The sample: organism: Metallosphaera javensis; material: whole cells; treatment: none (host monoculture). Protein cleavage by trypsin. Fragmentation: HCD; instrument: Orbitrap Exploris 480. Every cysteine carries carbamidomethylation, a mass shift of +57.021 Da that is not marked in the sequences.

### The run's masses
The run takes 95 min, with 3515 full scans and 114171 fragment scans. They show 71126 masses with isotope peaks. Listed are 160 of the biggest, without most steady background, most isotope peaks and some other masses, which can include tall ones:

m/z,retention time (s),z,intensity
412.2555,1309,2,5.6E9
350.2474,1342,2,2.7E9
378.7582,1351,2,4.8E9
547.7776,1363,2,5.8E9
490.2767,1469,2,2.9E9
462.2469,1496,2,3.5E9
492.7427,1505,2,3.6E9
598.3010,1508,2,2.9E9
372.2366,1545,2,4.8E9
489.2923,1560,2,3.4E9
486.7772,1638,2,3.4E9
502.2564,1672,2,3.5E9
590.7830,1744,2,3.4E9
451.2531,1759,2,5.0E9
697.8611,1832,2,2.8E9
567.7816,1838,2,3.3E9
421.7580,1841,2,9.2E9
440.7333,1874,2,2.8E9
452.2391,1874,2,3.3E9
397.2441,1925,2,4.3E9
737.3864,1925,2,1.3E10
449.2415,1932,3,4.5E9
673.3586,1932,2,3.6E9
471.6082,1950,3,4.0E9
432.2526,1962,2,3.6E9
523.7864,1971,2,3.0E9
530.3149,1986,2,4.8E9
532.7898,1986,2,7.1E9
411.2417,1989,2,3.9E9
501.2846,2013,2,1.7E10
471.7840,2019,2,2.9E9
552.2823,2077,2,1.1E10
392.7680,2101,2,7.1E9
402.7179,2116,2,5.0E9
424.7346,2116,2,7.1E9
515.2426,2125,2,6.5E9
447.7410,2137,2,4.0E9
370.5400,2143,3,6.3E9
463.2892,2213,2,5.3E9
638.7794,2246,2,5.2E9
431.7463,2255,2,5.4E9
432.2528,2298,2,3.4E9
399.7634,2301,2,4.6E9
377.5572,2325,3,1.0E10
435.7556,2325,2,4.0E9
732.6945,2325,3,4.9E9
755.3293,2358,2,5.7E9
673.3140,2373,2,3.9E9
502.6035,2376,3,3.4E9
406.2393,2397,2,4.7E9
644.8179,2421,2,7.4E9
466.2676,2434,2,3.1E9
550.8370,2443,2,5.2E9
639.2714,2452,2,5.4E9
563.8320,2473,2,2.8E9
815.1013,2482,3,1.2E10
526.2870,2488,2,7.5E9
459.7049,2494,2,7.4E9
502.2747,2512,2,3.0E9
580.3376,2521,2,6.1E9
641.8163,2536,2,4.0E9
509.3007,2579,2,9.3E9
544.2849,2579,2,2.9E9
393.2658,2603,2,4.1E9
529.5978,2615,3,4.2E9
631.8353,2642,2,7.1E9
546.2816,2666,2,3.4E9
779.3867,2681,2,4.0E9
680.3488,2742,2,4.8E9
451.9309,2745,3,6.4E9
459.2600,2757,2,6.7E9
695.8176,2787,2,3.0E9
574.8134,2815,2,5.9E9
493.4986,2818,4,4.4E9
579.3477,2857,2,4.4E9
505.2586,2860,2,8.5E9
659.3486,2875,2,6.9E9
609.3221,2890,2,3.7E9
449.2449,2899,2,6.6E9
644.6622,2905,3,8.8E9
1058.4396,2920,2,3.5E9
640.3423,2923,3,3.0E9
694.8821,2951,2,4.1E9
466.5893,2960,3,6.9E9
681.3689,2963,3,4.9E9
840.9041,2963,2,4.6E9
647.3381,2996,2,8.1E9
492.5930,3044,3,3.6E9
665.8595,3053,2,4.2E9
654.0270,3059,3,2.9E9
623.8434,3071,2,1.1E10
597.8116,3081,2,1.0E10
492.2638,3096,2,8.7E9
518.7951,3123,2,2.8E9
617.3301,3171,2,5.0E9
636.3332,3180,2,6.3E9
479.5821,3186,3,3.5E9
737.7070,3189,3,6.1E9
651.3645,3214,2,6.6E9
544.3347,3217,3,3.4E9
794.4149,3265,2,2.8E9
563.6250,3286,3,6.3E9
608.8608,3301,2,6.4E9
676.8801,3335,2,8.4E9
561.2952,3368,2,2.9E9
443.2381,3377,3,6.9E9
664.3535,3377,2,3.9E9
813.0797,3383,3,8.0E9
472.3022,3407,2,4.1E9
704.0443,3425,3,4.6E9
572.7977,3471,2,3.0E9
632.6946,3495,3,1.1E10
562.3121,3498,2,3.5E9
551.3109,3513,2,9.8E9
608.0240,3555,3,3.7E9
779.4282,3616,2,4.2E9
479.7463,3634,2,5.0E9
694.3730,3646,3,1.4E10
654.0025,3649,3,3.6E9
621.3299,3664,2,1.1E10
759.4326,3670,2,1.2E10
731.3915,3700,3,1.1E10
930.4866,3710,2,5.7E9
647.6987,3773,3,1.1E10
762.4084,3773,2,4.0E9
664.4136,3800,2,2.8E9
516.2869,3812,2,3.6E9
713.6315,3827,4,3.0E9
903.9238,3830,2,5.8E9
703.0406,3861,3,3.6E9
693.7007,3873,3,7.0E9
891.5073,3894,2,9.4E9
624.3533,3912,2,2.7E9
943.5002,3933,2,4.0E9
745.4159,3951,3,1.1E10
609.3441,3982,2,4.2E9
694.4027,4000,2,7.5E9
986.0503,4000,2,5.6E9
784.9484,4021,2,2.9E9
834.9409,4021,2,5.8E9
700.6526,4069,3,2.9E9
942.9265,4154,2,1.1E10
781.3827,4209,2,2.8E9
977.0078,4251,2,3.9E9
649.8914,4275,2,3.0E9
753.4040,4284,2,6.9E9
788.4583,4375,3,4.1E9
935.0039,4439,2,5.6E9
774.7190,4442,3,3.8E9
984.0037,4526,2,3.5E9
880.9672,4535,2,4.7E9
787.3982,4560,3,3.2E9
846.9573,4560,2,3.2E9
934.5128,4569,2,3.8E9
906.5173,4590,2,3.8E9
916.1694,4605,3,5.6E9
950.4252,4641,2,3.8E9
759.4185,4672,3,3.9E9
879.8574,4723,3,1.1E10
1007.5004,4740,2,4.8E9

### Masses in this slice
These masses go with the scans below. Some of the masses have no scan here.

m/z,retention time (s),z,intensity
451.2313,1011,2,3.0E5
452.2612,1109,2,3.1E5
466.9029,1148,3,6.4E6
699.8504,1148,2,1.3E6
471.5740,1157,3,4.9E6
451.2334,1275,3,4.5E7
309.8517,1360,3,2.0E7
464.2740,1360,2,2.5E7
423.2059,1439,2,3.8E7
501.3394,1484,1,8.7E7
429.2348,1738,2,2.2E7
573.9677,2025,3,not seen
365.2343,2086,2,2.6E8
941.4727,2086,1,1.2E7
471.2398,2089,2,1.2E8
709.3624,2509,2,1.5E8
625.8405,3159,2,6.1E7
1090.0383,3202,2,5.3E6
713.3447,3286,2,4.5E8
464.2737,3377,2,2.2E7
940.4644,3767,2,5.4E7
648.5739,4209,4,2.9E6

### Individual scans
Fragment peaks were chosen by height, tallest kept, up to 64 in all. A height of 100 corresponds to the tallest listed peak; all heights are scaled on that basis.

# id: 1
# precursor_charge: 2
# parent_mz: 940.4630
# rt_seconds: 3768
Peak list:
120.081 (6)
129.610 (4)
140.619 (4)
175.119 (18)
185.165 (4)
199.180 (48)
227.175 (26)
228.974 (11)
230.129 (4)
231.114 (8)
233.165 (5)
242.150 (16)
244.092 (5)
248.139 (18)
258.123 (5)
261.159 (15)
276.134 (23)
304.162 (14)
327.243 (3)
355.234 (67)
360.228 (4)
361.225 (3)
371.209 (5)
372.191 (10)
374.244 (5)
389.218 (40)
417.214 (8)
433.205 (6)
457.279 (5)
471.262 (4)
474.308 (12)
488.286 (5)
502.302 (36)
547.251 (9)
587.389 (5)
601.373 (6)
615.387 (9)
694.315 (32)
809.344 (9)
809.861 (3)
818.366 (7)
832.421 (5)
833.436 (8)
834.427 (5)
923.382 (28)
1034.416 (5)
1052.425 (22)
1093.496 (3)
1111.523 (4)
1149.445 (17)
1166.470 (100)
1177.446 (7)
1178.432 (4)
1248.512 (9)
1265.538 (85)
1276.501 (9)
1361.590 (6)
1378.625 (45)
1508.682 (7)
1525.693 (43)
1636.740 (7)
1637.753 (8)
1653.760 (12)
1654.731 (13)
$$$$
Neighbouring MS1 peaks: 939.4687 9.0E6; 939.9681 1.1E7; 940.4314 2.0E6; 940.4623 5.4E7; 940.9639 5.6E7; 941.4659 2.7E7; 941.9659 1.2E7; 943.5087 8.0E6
Rank 1: IIQFLVNENDFNEER
Certainty: 99%
What each peak is: y9 (1166.47), y10 (1265.54), b3 (355.23), a2 (199.18), y11 (1378.63), y12 (1525.69), int. IQF (389.22), b4 (502.30), y5 (694.32), y7 (923.38), b2 (227.18), int. QF (276.13), y8 (1052.43), int. QF-CO (248.14), y1 (175.12), y9-NH3 (1149.45), int. IQ (242.15), int. FL (261.16), y2 (304.16), a4 (474.31), y13 (1653.76), y10-NH3 (1248.51), y6 (809.34), b5 (615.39), y4 (547.25), y13-H2O 2+ (818.37), imm. F (120.08), y11-NH3 (1361.59), y3 (433.21), int. FL-CO (233.17), y8-H2O (1034.42), a5 (587.39), int. QFLV (488.29), int. NE (244.09), int. FLV (360.23)

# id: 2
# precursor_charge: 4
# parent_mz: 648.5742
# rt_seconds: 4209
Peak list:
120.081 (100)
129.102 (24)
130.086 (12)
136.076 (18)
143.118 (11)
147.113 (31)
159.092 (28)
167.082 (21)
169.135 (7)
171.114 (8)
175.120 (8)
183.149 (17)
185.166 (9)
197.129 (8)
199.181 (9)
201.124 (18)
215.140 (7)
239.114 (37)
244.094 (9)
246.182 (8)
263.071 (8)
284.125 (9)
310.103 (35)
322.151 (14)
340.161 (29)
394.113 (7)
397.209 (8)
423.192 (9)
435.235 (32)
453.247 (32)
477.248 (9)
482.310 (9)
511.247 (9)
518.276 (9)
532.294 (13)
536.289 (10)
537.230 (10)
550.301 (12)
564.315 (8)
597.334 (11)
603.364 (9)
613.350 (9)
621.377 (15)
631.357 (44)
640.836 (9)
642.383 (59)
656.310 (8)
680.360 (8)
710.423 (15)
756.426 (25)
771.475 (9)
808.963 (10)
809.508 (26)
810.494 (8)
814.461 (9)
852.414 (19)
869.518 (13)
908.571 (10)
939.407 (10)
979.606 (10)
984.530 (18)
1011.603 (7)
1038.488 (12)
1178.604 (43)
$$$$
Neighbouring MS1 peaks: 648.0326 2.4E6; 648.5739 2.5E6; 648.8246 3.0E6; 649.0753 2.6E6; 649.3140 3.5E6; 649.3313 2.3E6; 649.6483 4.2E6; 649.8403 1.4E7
Rank 1: MSWDKMDM[Oxidation]LIDQTAVVIDHVVK at M+1
Certainty: 40%
Could also be: MSWDKM[Oxidation]DMLIDQTAVVIDHVVK at M+1, probability 30%; M[Oxidation]SWDKMDMLIDQTAVVIDHVVK at M+1, probability 10%; MSW[Oxidation]DKMDMLIDQTAVVIDHVVK at M+1, probability 10%
Same sequence; the site is what is uncertain.
What each peak is for the first candidate: y1 (147.11), imm. W (159.09), y1-H2O (129.10), y6 (710.42), y1-NH3 (130.09), y5 (597.33), y8 (908.57), y9 (979.61), y4 (482.31), y2 (246.18)

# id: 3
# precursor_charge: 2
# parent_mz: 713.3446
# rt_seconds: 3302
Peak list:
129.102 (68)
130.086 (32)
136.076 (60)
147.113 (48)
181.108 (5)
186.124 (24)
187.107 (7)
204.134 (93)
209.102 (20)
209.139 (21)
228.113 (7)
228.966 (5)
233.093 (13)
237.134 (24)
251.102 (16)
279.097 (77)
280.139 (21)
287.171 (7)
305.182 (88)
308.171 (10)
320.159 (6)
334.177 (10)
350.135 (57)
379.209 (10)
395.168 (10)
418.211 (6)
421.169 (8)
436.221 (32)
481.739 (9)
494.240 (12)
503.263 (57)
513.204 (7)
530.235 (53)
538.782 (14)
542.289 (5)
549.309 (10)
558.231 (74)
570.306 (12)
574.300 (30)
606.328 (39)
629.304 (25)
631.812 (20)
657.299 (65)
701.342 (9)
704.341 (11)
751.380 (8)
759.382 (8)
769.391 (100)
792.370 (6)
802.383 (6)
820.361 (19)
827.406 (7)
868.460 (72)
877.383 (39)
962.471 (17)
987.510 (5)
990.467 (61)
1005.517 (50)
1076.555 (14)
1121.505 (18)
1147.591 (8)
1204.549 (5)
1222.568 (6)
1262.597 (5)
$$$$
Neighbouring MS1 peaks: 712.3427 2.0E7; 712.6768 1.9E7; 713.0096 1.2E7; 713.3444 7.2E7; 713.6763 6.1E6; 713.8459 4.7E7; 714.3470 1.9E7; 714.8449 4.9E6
Rank 1: YDAAHVYGLMTGK
Certainty: 99%
What each peak is: y7 (769.39), y2 (204.13), y3 (305.18), b2 (279.10), b5 (558.23), y8 (868.46), y1-H2O (129.10), b6 (657.30), b9 (990.47), imm. Y (136.08), b3 (350.14), y9 2+ (503.26), a5 (530.24), y9 (1005.52), y1 (147.11), y6 (606.33), b8 (877.38), y4 (436.22), y1-NH3 (130.09), y11 2+ (574.30), a6 (629.30), y2-H2O (186.12), int. HV (237.13), int. HV-CO (209.14), int. AAH (280.14), int. AH (209.10), y12 2+ (631.81), b7 (820.36), b10 (1121.51), a9 (962.47), a2 (251.10), y10 2+ (538.78), y10 (1076.56), int. MT (233.09), precursor-H2O 2+ (704.34), int. DAAH (395.17), int. AHV (308.17), y5 (549.31), int. AAHV (379.21), int. YGL (334.18), y11 (1147.59), y7-H2O (751.38), b4 (421.17), y2-NH3 (187.11), y3-H2O (287.17), y4-H2O (418.21), a7 (792.37), int. VYG (320.16), y9-H2O (987.51), b11-H2O (1204.55), int. AH-CO (181.11)

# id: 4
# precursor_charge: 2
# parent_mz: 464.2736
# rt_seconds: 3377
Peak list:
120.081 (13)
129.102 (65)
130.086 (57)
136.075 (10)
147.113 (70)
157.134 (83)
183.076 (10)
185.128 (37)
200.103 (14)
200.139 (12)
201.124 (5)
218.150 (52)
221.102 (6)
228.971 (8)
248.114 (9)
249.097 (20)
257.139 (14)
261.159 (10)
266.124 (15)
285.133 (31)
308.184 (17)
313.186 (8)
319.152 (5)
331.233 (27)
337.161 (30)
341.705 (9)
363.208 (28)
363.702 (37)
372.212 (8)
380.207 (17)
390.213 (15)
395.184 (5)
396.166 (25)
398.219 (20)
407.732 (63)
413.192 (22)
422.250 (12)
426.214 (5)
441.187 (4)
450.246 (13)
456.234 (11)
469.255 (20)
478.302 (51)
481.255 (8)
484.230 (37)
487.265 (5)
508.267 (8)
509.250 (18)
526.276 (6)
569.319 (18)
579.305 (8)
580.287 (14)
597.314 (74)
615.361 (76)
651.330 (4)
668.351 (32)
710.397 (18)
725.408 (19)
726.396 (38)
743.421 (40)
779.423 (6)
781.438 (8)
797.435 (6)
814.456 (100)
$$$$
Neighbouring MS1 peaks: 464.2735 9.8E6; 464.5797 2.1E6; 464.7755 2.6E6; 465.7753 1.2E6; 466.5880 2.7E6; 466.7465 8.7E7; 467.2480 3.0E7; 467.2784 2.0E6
Rank 1: IAQHFLAK
Certainty: 99%
What each peak is: y7 (814.46), a2 (157.13), y5 (615.36), b5 (597.31), y1 (147.11), y1-H2O (129.10), y7 2+ (407.73), y1-NH3 (130.09), y2 (218.15), y4 (478.30), y6 (743.42), y6-NH3 (726.40), y6-NH3 2+ (363.70), b2 (185.13), int. AQHF (484.23), int. HF (285.13), int. AQH (337.16), y3 (331.23), int. QHF (413.19), int. HFLA (469.26), int. HFL (398.22), b6 (710.40), a5 (569.32), y5 2+ (308.18), int. QH (266.12), int. AQ (200.10), b5-NH3 (580.29), int. HF-CO (257.14), b4 (450.25), imm. F (120.08), y2-H2O (200.14), a4 (422.25), int. FL (261.16), b5-H2O (579.31), b7 (781.44), y6 2+ (372.21), b3 (313.19), int. QHFL (526.28), y7-NH3 (797.44), y2-NH3 (201.12)

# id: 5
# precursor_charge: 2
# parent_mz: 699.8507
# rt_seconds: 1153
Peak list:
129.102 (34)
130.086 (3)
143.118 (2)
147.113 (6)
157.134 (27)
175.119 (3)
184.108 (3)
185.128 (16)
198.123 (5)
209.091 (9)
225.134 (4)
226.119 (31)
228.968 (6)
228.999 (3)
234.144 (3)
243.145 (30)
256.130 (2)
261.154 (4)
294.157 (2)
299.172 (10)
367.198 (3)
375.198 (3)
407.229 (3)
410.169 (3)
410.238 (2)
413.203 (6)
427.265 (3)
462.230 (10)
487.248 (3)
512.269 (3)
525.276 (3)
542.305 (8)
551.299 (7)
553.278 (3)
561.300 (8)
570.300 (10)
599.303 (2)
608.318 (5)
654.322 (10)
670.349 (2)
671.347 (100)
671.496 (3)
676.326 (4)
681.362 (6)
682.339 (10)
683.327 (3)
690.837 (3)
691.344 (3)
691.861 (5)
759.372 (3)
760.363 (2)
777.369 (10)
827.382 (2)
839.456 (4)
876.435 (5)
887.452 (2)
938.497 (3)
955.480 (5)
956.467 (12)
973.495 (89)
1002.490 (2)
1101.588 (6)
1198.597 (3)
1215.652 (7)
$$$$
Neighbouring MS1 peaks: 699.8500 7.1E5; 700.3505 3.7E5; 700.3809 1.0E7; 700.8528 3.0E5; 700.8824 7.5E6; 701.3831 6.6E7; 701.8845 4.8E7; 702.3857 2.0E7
Rank 1: K[Methyl]LNEEMKDYSK
Certainty: 20%
Could also be: KLNEE[Methyl]MKDYSK, probability 5%; KLNE[Methyl]EMKDYSK, probability 5%; something else, probability 70%
Same sequence; the site is what is uncertain.
What each peak is for the first candidate: y1-H2O (129.10), y1 (147.11), y1-NH3 (130.09), y2 (234.14), b6 (759.37), b8 (1002.49)

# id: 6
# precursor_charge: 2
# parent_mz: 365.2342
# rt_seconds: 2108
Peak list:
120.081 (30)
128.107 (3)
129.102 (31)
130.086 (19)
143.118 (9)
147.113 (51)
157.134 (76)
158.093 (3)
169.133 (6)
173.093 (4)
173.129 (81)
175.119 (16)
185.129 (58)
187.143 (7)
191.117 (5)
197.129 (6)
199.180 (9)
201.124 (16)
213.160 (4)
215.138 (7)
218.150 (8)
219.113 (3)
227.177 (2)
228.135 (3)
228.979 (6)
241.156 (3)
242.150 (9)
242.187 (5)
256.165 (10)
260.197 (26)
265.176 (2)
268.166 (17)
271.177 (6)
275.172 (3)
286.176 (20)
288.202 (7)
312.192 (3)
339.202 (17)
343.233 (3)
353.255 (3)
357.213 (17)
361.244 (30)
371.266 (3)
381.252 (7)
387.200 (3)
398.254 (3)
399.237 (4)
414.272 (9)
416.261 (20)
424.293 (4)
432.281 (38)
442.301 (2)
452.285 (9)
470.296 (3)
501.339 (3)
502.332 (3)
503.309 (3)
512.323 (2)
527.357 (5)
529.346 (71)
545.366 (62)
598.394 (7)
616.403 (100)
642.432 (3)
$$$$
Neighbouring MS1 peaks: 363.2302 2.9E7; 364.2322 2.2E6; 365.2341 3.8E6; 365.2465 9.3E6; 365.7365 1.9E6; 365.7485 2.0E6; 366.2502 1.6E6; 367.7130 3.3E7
Rank 1: unassigned

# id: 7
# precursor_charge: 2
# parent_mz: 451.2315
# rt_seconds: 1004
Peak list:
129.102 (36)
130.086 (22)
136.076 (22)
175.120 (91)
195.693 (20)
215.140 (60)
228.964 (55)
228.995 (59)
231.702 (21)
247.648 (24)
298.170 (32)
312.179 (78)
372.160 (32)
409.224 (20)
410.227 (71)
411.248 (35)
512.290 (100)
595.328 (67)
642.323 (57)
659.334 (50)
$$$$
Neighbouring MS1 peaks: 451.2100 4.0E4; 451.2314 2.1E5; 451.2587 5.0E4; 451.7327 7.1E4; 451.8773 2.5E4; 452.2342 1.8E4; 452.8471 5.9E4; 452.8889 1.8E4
Rank 1: ELM[Oxidation]TVHR
Certainty: 95%
What each peak is: y4 (512.29), y1 (175.12), y2 (312.18), a2 (215.14), y5 (659.33), y3 (411.25), b3-H2O (372.16), y4-H2O 2+ (247.65)

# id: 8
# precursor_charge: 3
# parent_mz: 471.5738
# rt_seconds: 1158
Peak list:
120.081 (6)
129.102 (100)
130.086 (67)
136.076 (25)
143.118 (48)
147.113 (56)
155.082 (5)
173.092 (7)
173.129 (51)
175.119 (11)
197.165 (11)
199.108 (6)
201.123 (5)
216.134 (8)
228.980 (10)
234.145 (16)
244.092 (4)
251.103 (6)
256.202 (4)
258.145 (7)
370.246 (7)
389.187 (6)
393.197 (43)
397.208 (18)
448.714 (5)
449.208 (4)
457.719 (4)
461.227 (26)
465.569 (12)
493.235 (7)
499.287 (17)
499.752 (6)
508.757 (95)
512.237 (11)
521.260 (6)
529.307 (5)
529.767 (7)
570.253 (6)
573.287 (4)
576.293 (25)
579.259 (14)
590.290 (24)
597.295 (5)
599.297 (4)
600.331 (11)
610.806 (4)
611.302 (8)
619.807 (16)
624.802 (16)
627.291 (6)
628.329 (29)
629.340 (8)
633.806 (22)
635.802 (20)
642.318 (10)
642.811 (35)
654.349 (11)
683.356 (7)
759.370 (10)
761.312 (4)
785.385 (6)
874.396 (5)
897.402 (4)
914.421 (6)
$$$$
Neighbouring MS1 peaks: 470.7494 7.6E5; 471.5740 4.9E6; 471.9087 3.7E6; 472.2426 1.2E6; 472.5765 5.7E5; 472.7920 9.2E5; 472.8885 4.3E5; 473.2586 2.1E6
Rank 1: K[Methyl]LNEEMK[Methyl]DYSK
Certainty: 85%
Could also be: something else, probability 15%
What each peak is: y1-H2O (129.10), b8 2+ (508.76), y1-NH3 (130.09), y1 (147.11), y6 2+ (393.20), b5 (628.33), imm. Y (136.08), b9 2+ (590.29), b10 2+ (633.81), y10 2+ (635.80), y3 (397.21), b4 (499.29), b10-H2O 2+ (624.80), y2 (234.15), y9 2+ (579.26), precursor-H2O 3+ (465.57), y5 (654.35), a5 (600.33), y4 (512.24), b6 (759.37), y2-H2O (216.13), b5-NH3 (611.30), int. K[Methyl]D (258.15), b3 (370.25), y9-H2O 2+ (570.25), y10-NH3 2+ (627.29), y6 (785.39), int. YS (251.10), y3 2+ (199.11), int. MK[Methyl]D (389.19), y7 (914.42), b8-H2O 2+ (499.75), y7-H2O 2+ (448.71), y7-NH3 (897.40), b2 (256.20), y7 2+ (457.72), int. NE (244.09), y7-NH3 2+ (449.21)

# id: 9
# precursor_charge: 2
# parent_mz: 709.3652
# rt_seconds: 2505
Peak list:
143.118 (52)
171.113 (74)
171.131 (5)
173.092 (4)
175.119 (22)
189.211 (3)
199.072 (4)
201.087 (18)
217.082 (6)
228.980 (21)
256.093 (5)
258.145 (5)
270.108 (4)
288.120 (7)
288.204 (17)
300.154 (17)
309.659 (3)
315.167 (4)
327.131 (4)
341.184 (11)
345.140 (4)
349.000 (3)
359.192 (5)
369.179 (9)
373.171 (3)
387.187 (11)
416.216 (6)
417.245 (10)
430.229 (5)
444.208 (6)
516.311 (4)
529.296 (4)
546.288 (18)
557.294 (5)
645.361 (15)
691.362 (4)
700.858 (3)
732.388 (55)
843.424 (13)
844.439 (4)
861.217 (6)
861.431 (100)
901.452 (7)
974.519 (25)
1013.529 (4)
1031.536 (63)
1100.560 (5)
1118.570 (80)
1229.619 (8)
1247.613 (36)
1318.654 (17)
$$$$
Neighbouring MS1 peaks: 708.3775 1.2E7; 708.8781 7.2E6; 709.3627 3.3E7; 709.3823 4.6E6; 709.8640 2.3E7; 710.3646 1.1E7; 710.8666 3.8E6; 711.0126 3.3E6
Rank 1: VAESGIESAE[Methyl]E[Methyl]IR
Certainty: 85%
Could also be: something else, probability 15%
What each peak is: y7 (861.43), y10 (1118.57), b2 (171.11), y9 (1031.54), y6 (732.39), a2 (143.12), y11 (1247.61), y8 (974.52), y1 (175.12), int. AE (201.09), b3 (300.15), y2 (288.20), y12 (1318.65), y5 (645.36), y7-H2O (843.42), b4 (387.19), b4-H2O (369.18), int. AES (288.12), b5 (444.21), a5 (416.22), int. ES (217.08), y10-H2O (1100.56), int. SGI (258.15), a4 (359.19), b6 (557.29), y9-H2O (1013.53), int. AE-CO (173.09), int. AESG (345.14), a6 (529.30), int. ES-H2O (199.07), int. AES-H2O (270.11)

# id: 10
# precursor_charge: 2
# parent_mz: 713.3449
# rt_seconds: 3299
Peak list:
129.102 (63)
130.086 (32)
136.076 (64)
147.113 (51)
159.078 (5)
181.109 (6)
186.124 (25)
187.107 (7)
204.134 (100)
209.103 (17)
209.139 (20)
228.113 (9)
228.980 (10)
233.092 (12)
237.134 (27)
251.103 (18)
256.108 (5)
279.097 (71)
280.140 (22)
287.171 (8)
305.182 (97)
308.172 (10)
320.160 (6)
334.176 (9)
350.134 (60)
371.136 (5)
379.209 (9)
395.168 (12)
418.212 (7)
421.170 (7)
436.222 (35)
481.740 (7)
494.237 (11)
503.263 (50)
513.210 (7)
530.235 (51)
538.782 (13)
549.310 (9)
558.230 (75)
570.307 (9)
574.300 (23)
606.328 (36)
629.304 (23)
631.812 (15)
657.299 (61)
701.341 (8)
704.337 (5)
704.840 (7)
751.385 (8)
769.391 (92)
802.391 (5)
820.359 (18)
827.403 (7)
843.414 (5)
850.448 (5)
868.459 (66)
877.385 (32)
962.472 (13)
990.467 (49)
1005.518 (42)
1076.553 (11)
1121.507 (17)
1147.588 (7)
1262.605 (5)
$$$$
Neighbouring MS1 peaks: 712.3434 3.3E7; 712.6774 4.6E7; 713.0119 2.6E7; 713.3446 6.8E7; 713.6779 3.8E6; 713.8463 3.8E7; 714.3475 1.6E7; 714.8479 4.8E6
Same precursor as scan 3 and at about the same time. The peaks in common include that scan's y8, y9, y9 2+, y10, y10 2+, y11, y11 2+ and y12 2+.
Rank 1: YDAAHVYGLMTGK
Certainty: 99%
What each peak is: y2 (204.13), y3 (305.18), y7 (769.39), b5 (558.23), b2 (279.10), y8 (868.46), imm. Y (136.08), y1-H2O (129.10), b6 (657.30), b3 (350.13), a5 (530.24), y1 (147.11), y9 2+ (503.26), b9 (990.47), y9 (1005.52), y6 (606.33), y4 (436.22), b8 (877.39), y1-NH3 (130.09), int. HV (237.13), y2-H2O (186.12), a6 (629.30), y11 2+ (574.30), int. AAH (280.14), int. HV-CO (209.14), b7 (820.36), a2 (251.10), b10 (1121.51), int. AH (209.10), y12 2+ (631.81), a9 (962.47), y10 2+ (538.78), int. DAAH (395.17), y10 (1076.55), int. AHV (308.17), int. AAHV (379.21), int. YGL (334.18), y5 (549.31), y7-H2O (751.39), y3-H2O (287.17), y11 (1147.59), precursor-H2O 2+ M+1 (704.84), y2-NH3 (187.11), y4-H2O (418.21), b4 (421.17), int. VYG (320.16), int. AH-CO (181.11), y8-H2O (850.45), int. TG (159.08), precursor-H2O 2+ (704.34)

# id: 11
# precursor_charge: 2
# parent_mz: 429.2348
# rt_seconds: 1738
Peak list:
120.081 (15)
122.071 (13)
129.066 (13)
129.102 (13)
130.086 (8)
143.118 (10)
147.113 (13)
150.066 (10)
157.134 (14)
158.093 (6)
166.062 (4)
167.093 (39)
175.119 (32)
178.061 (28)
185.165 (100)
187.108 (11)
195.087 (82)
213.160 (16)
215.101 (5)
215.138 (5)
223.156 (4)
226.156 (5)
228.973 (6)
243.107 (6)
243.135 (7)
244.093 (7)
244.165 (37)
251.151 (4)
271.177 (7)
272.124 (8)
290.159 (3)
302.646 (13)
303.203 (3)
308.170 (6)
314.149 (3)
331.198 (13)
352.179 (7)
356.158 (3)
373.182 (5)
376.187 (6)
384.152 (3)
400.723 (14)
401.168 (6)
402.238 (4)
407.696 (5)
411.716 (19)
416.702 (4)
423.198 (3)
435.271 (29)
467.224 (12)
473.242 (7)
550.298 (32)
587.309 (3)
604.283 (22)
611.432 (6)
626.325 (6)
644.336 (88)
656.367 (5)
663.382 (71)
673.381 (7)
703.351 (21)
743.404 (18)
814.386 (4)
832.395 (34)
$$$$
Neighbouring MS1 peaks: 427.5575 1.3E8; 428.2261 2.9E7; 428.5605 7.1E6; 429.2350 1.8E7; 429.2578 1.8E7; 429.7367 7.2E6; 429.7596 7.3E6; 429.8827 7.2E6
Rank 1: GHLDFIR
Certainty: 98%
What each peak is: b2 (195.09), y5 (663.38), a2 (167.09), y1 (175.12), y4 (550.30), y3 (435.27), imm. F (120.08), y6 2+ (400.72), y2-NH3 (271.18), b3 (308.17), int. LDF (376.19), y1-NH3 (158.09), b3-H2O (290.16), b4 (423.20)

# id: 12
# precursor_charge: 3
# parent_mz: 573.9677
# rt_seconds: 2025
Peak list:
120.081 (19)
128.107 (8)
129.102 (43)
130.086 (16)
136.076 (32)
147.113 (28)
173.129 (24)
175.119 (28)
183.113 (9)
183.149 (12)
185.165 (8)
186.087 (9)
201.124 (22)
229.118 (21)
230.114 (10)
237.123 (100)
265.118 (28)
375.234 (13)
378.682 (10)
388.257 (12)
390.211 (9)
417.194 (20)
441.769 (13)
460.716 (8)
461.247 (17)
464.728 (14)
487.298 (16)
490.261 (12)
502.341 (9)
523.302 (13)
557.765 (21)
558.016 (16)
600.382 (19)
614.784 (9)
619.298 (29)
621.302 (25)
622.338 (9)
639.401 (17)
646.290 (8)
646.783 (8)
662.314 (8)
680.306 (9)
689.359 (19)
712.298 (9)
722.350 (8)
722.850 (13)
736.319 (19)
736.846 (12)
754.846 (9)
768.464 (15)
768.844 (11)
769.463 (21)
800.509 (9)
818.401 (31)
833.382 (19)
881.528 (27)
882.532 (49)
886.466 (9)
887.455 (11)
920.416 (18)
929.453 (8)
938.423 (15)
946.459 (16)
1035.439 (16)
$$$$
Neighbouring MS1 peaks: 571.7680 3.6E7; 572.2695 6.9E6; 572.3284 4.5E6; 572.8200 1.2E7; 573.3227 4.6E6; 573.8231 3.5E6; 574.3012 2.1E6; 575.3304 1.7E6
Rank 1: none found

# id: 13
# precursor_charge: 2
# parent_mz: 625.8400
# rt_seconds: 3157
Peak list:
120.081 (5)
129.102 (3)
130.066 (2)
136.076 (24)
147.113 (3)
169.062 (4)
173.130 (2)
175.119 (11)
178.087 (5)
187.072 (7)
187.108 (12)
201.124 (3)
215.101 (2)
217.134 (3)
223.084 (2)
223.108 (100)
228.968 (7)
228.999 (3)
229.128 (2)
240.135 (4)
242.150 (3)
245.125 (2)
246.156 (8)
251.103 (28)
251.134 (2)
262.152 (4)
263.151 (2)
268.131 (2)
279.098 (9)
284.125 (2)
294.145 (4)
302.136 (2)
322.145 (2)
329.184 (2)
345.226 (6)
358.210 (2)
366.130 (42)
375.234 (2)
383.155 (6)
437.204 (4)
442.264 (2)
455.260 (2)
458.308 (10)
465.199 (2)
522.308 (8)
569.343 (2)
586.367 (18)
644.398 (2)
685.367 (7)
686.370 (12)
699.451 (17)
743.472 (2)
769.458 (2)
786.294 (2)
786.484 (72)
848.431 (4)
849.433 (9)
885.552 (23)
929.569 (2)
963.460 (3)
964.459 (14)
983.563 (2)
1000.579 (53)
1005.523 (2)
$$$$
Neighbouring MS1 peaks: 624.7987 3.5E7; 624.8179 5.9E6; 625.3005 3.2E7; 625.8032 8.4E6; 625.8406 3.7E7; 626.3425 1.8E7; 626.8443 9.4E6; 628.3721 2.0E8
Rank 1: SYDVSLQLVAR
Certainty: 99%
What each peak is: a2 (223.11), y7 (786.48), y9 (1000.58), b3 (366.13), b2 (251.10), imm. Y (136.08), y8 (885.55), y5 (586.37), y6 (699.45), int. VS (187.11), y1 (175.12), y4 (458.31), int. YD (279.10), y2 (246.16), y3 (345.23), a4 (437.20), int. SL (201.12), int. LQ (242.15), int. DVS-H2O (284.13), int. SLQ (329.18), int. DV (215.10), int. SL-CO (173.13), int. SLQL (442.26), y2-NH3 (229.13), int. DVS (302.14), y5-NH3 (569.34), y7-NH3 (769.46), b4 (465.20), b9 (1005.52)

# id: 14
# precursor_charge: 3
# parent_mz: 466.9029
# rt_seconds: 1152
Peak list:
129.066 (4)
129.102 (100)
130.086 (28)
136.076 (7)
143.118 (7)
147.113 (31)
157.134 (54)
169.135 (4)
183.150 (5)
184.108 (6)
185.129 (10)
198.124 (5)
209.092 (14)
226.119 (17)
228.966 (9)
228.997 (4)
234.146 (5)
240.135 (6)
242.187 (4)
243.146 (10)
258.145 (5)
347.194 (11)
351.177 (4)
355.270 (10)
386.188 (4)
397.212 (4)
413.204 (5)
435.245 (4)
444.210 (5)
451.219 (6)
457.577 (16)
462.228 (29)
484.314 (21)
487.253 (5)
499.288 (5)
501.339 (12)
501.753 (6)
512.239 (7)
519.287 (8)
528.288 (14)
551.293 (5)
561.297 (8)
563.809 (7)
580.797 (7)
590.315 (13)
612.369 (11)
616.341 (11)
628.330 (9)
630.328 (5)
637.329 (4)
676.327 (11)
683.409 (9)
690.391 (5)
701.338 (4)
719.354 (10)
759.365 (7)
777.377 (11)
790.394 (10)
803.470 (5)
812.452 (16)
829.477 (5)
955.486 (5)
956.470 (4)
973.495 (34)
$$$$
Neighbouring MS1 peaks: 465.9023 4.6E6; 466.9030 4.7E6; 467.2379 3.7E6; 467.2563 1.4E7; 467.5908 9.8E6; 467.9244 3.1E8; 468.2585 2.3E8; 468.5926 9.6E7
Against scan 8, the neutral mass is about 14.01 Da lighter. Recurring here: that scan's b4, b5, b6, y1, y2, y3 and y4. Moved by the same mass, divided by the ion's charge: scan 8's b2 to 242.19, b8 2+ to 501.75, y6 2+ to 386.19.
Rank 1: KLNE[Methyl]EMKDYSK
Certainty: 55%
Could also be: K[Methyl]LNEEMKDYSK, probability 25%; KLNEE[Methyl]MKDYSK, probability 5%
Same sequence; the site is what is uncertain.
What each peak is for the first candidate: y1-H2O (129.10), y1 (147.11), y1-NH3 (130.09), b5 (628.33), b6 (759.37), imm. Y (136.08), y4 (512.24), b8 2+ (501.75), b4 (499.29), y2 (234.15), b2 (242.19), y6 2+ (386.19), y3 (397.21)

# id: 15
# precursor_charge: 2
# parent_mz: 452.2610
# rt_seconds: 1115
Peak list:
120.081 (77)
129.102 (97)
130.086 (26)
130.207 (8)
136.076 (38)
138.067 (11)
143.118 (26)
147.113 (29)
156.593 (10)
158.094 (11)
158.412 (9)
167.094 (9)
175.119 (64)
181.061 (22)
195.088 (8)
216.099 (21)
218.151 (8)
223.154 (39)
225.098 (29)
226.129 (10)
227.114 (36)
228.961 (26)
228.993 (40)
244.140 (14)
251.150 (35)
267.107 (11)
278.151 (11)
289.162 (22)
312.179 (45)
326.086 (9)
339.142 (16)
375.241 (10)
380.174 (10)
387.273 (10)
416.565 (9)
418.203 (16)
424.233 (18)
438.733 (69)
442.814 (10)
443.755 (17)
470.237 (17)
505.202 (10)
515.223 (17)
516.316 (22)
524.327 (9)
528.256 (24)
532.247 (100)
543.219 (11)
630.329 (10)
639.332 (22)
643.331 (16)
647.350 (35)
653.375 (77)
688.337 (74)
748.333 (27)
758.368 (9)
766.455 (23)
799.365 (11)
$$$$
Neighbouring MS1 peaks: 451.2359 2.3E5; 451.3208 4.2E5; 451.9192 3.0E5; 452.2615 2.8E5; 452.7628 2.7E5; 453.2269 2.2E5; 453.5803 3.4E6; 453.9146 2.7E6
Rank 1: unknown

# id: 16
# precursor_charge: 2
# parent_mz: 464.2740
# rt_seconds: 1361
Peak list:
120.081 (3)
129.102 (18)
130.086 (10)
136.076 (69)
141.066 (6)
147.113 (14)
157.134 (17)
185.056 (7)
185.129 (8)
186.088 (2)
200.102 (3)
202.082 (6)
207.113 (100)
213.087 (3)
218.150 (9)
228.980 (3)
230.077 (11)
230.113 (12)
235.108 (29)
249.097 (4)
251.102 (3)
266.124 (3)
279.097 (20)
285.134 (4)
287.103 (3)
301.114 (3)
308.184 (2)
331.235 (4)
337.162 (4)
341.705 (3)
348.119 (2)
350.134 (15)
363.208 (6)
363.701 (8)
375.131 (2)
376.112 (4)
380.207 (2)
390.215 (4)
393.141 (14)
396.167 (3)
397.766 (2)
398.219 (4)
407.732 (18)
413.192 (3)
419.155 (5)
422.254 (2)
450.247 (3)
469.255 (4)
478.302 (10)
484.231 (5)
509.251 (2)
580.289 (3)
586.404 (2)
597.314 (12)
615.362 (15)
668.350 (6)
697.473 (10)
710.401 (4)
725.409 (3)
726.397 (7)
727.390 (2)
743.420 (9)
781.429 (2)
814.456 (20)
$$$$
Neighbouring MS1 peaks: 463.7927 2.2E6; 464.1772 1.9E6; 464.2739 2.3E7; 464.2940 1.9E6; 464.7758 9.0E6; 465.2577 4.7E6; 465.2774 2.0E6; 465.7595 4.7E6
The same precursor as scan 4, but 34 min earlier. Shared peaks include scan 4's y2, y3, y4, y5, y5 2+, y6, y7 and y7 2+.
Rank 1: IAQHFLAK
Certainty: 99%
What each peak is: y7 (814.46), y7 2+ (407.73), y1-H2O (129.10), a2 (157.13), y5 (615.36), y1 (147.11), b5 (597.31), y1-NH3 (130.09), y4 (478.30), y6 (743.42), y2 (218.15), y6-NH3 2+ (363.70), b2 (185.13), y6-NH3 (726.40), int. AQHF (484.23), int. AQH (337.16), y3 (331.24), b6 (710.40), int. HFLA (469.26), int. HFL (398.22), int. QHF (413.19), imm. F (120.08), b4 (450.25), b5-NH3 (580.29), y5 2+ (308.18), b7 (781.43), a4 (422.25)

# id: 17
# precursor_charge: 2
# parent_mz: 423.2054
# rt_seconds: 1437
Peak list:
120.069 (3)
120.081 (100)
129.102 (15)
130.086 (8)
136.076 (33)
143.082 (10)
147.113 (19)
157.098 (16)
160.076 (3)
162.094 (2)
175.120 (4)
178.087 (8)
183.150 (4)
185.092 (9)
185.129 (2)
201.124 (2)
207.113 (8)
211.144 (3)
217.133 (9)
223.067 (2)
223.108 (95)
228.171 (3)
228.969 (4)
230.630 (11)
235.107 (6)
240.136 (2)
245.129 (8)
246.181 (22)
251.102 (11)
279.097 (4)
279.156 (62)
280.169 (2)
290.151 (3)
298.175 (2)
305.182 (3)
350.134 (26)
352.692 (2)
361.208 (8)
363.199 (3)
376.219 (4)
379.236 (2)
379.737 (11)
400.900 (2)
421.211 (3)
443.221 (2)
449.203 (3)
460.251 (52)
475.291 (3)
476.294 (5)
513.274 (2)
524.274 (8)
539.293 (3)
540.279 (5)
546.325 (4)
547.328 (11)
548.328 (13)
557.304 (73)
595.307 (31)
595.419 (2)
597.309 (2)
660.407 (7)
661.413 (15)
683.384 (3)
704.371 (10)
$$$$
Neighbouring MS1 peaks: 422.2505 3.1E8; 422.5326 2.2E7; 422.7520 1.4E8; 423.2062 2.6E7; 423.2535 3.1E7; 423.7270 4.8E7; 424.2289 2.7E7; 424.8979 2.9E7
Rank 1: SYAYDVK
Certainty: 98%
What each peak is: a2 (223.11), imm. Y (136.08), y5 (595.31), int. AYD (350.13), y2 (246.18), y1 (147.11), y1-H2O (129.10), b2 (251.10), y3 (361.21), y1-NH3 (130.09), y4 (524.27), y2-H2O (228.17), int. AYDV (449.20)
Further peaks fit a co-eluting peptide: SPLAVASAK (2+, m/z 422.25): b2 (185.09), b3 (298.18), y3 (305.18), y4 (376.22), y5 (475.29), y6 (546.33)

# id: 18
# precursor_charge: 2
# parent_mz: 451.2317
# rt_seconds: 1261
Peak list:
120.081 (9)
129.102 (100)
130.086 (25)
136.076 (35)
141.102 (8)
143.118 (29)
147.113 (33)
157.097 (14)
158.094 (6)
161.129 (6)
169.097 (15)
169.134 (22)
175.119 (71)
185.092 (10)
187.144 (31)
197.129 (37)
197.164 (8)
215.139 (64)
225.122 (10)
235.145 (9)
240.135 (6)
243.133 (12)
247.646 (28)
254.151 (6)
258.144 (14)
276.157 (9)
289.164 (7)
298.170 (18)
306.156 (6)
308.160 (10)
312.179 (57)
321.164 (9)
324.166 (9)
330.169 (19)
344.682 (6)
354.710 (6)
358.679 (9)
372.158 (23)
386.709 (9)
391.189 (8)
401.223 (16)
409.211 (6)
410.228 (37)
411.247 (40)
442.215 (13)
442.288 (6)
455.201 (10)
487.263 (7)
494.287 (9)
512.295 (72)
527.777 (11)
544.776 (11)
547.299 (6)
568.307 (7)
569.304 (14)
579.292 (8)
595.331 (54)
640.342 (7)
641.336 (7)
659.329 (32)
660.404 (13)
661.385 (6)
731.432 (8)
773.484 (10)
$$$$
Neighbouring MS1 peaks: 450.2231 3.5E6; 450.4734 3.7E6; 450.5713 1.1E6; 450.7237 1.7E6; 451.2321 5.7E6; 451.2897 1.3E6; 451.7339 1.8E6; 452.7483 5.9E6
The same precursor as scan 7, but 4 min later. Recurring here: scan 7's y1, y2, y3, y4 and y5.
Rank 1: ELM[Oxidation]TVHR
Certainty: 95%
What each peak is: y4 (512.30), y1 (175.12), a2 (215.14), y2 (312.18), y5-CH4SO (595.33), y3 (411.25), y5 (659.33), y4-H2O 2+ (247.65), b3-H2O (372.16), y5 2+ (330.17), y5-CH4SO 2+ (298.17), b2 (243.13), b2-H2O (225.12), y6 2+ (386.71), y4-H2O (494.29), y5-H2O 2+ (321.16), y1-NH3 (158.09), y6-CH4SO 2+ (354.71)

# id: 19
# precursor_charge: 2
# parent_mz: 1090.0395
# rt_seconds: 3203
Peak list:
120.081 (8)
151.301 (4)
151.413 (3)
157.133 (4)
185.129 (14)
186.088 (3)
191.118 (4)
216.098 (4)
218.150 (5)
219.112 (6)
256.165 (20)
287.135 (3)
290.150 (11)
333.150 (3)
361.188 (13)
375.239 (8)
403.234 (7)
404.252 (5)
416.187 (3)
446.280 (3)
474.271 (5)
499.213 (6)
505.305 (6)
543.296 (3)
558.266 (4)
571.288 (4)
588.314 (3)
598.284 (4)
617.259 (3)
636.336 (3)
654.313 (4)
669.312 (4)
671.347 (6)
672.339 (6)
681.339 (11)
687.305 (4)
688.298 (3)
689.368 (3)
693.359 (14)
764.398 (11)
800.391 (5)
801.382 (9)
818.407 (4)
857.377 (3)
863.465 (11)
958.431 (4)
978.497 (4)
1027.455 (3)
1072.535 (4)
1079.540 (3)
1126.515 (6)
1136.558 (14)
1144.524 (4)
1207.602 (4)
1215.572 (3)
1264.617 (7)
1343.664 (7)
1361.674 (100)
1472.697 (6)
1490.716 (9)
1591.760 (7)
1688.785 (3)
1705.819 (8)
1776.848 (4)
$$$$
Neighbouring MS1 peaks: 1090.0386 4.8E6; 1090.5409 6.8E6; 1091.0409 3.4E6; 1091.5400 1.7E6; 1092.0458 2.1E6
Rank 1: none found

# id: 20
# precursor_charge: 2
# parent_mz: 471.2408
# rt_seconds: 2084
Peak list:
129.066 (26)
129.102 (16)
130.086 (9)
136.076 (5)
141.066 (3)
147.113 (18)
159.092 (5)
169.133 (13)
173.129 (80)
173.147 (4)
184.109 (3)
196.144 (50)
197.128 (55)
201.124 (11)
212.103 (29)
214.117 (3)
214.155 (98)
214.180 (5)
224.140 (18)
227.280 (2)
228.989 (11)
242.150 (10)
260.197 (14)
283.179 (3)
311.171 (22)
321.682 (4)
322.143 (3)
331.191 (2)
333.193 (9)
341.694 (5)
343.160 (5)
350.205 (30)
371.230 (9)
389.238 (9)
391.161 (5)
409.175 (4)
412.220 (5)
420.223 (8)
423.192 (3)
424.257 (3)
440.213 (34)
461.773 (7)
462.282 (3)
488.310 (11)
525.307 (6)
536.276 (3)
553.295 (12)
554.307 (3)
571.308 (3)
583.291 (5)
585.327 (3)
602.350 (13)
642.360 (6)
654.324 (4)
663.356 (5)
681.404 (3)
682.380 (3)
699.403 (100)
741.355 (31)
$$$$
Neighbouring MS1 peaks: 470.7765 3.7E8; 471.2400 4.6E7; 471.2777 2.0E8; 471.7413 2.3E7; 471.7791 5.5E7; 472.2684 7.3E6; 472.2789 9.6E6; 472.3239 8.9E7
Rank 1: SLSAYSWK
Certainty: 95%
What each peak is: a2 (173.13), y6 (741.36), y1 (147.11), y1-H2O (129.10), b2 (201.12), y1-NH3 (130.09), y2 (333.19), y3 (420.22), y4 (583.29), imm. Y (136.08), imm. W (159.09), y5 (654.32), int. SAYS (409.18), int. SAY (322.14)

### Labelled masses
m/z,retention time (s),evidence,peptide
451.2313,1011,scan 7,ELM[Oxidation]TVHR
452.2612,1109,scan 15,no label
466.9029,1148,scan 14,KLNE[Methyl]EMKDYSK (site uncertain)
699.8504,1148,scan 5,K[Methyl]LNEEMKDYSK (only a guess)
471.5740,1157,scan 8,K[Methyl]LNEEMK[Methyl]DYSK
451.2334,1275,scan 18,ELM[Oxidation]TVHR
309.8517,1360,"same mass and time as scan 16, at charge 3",IAQHFLAK
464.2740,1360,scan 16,IAQHFLAK
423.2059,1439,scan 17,SYAYDVK
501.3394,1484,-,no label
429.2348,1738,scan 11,GHLDFIR
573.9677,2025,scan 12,no label
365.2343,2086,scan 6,no label
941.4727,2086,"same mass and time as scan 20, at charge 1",SLSAYSWK
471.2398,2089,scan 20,SLSAYSWK
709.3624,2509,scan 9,VAESGIESAE[Methyl]E[Methyl]IR
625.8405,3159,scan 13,SYDVSLQLVAR
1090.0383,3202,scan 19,no label
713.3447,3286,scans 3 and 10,YDAAHVYGLMTGK
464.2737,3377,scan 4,IAQHFLAK
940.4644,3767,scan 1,IIQFLVNENDFNEER
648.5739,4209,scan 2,MSWDKMDM[Oxidation]LIDQTAVVIDHVVK at M+1 (site uncertain)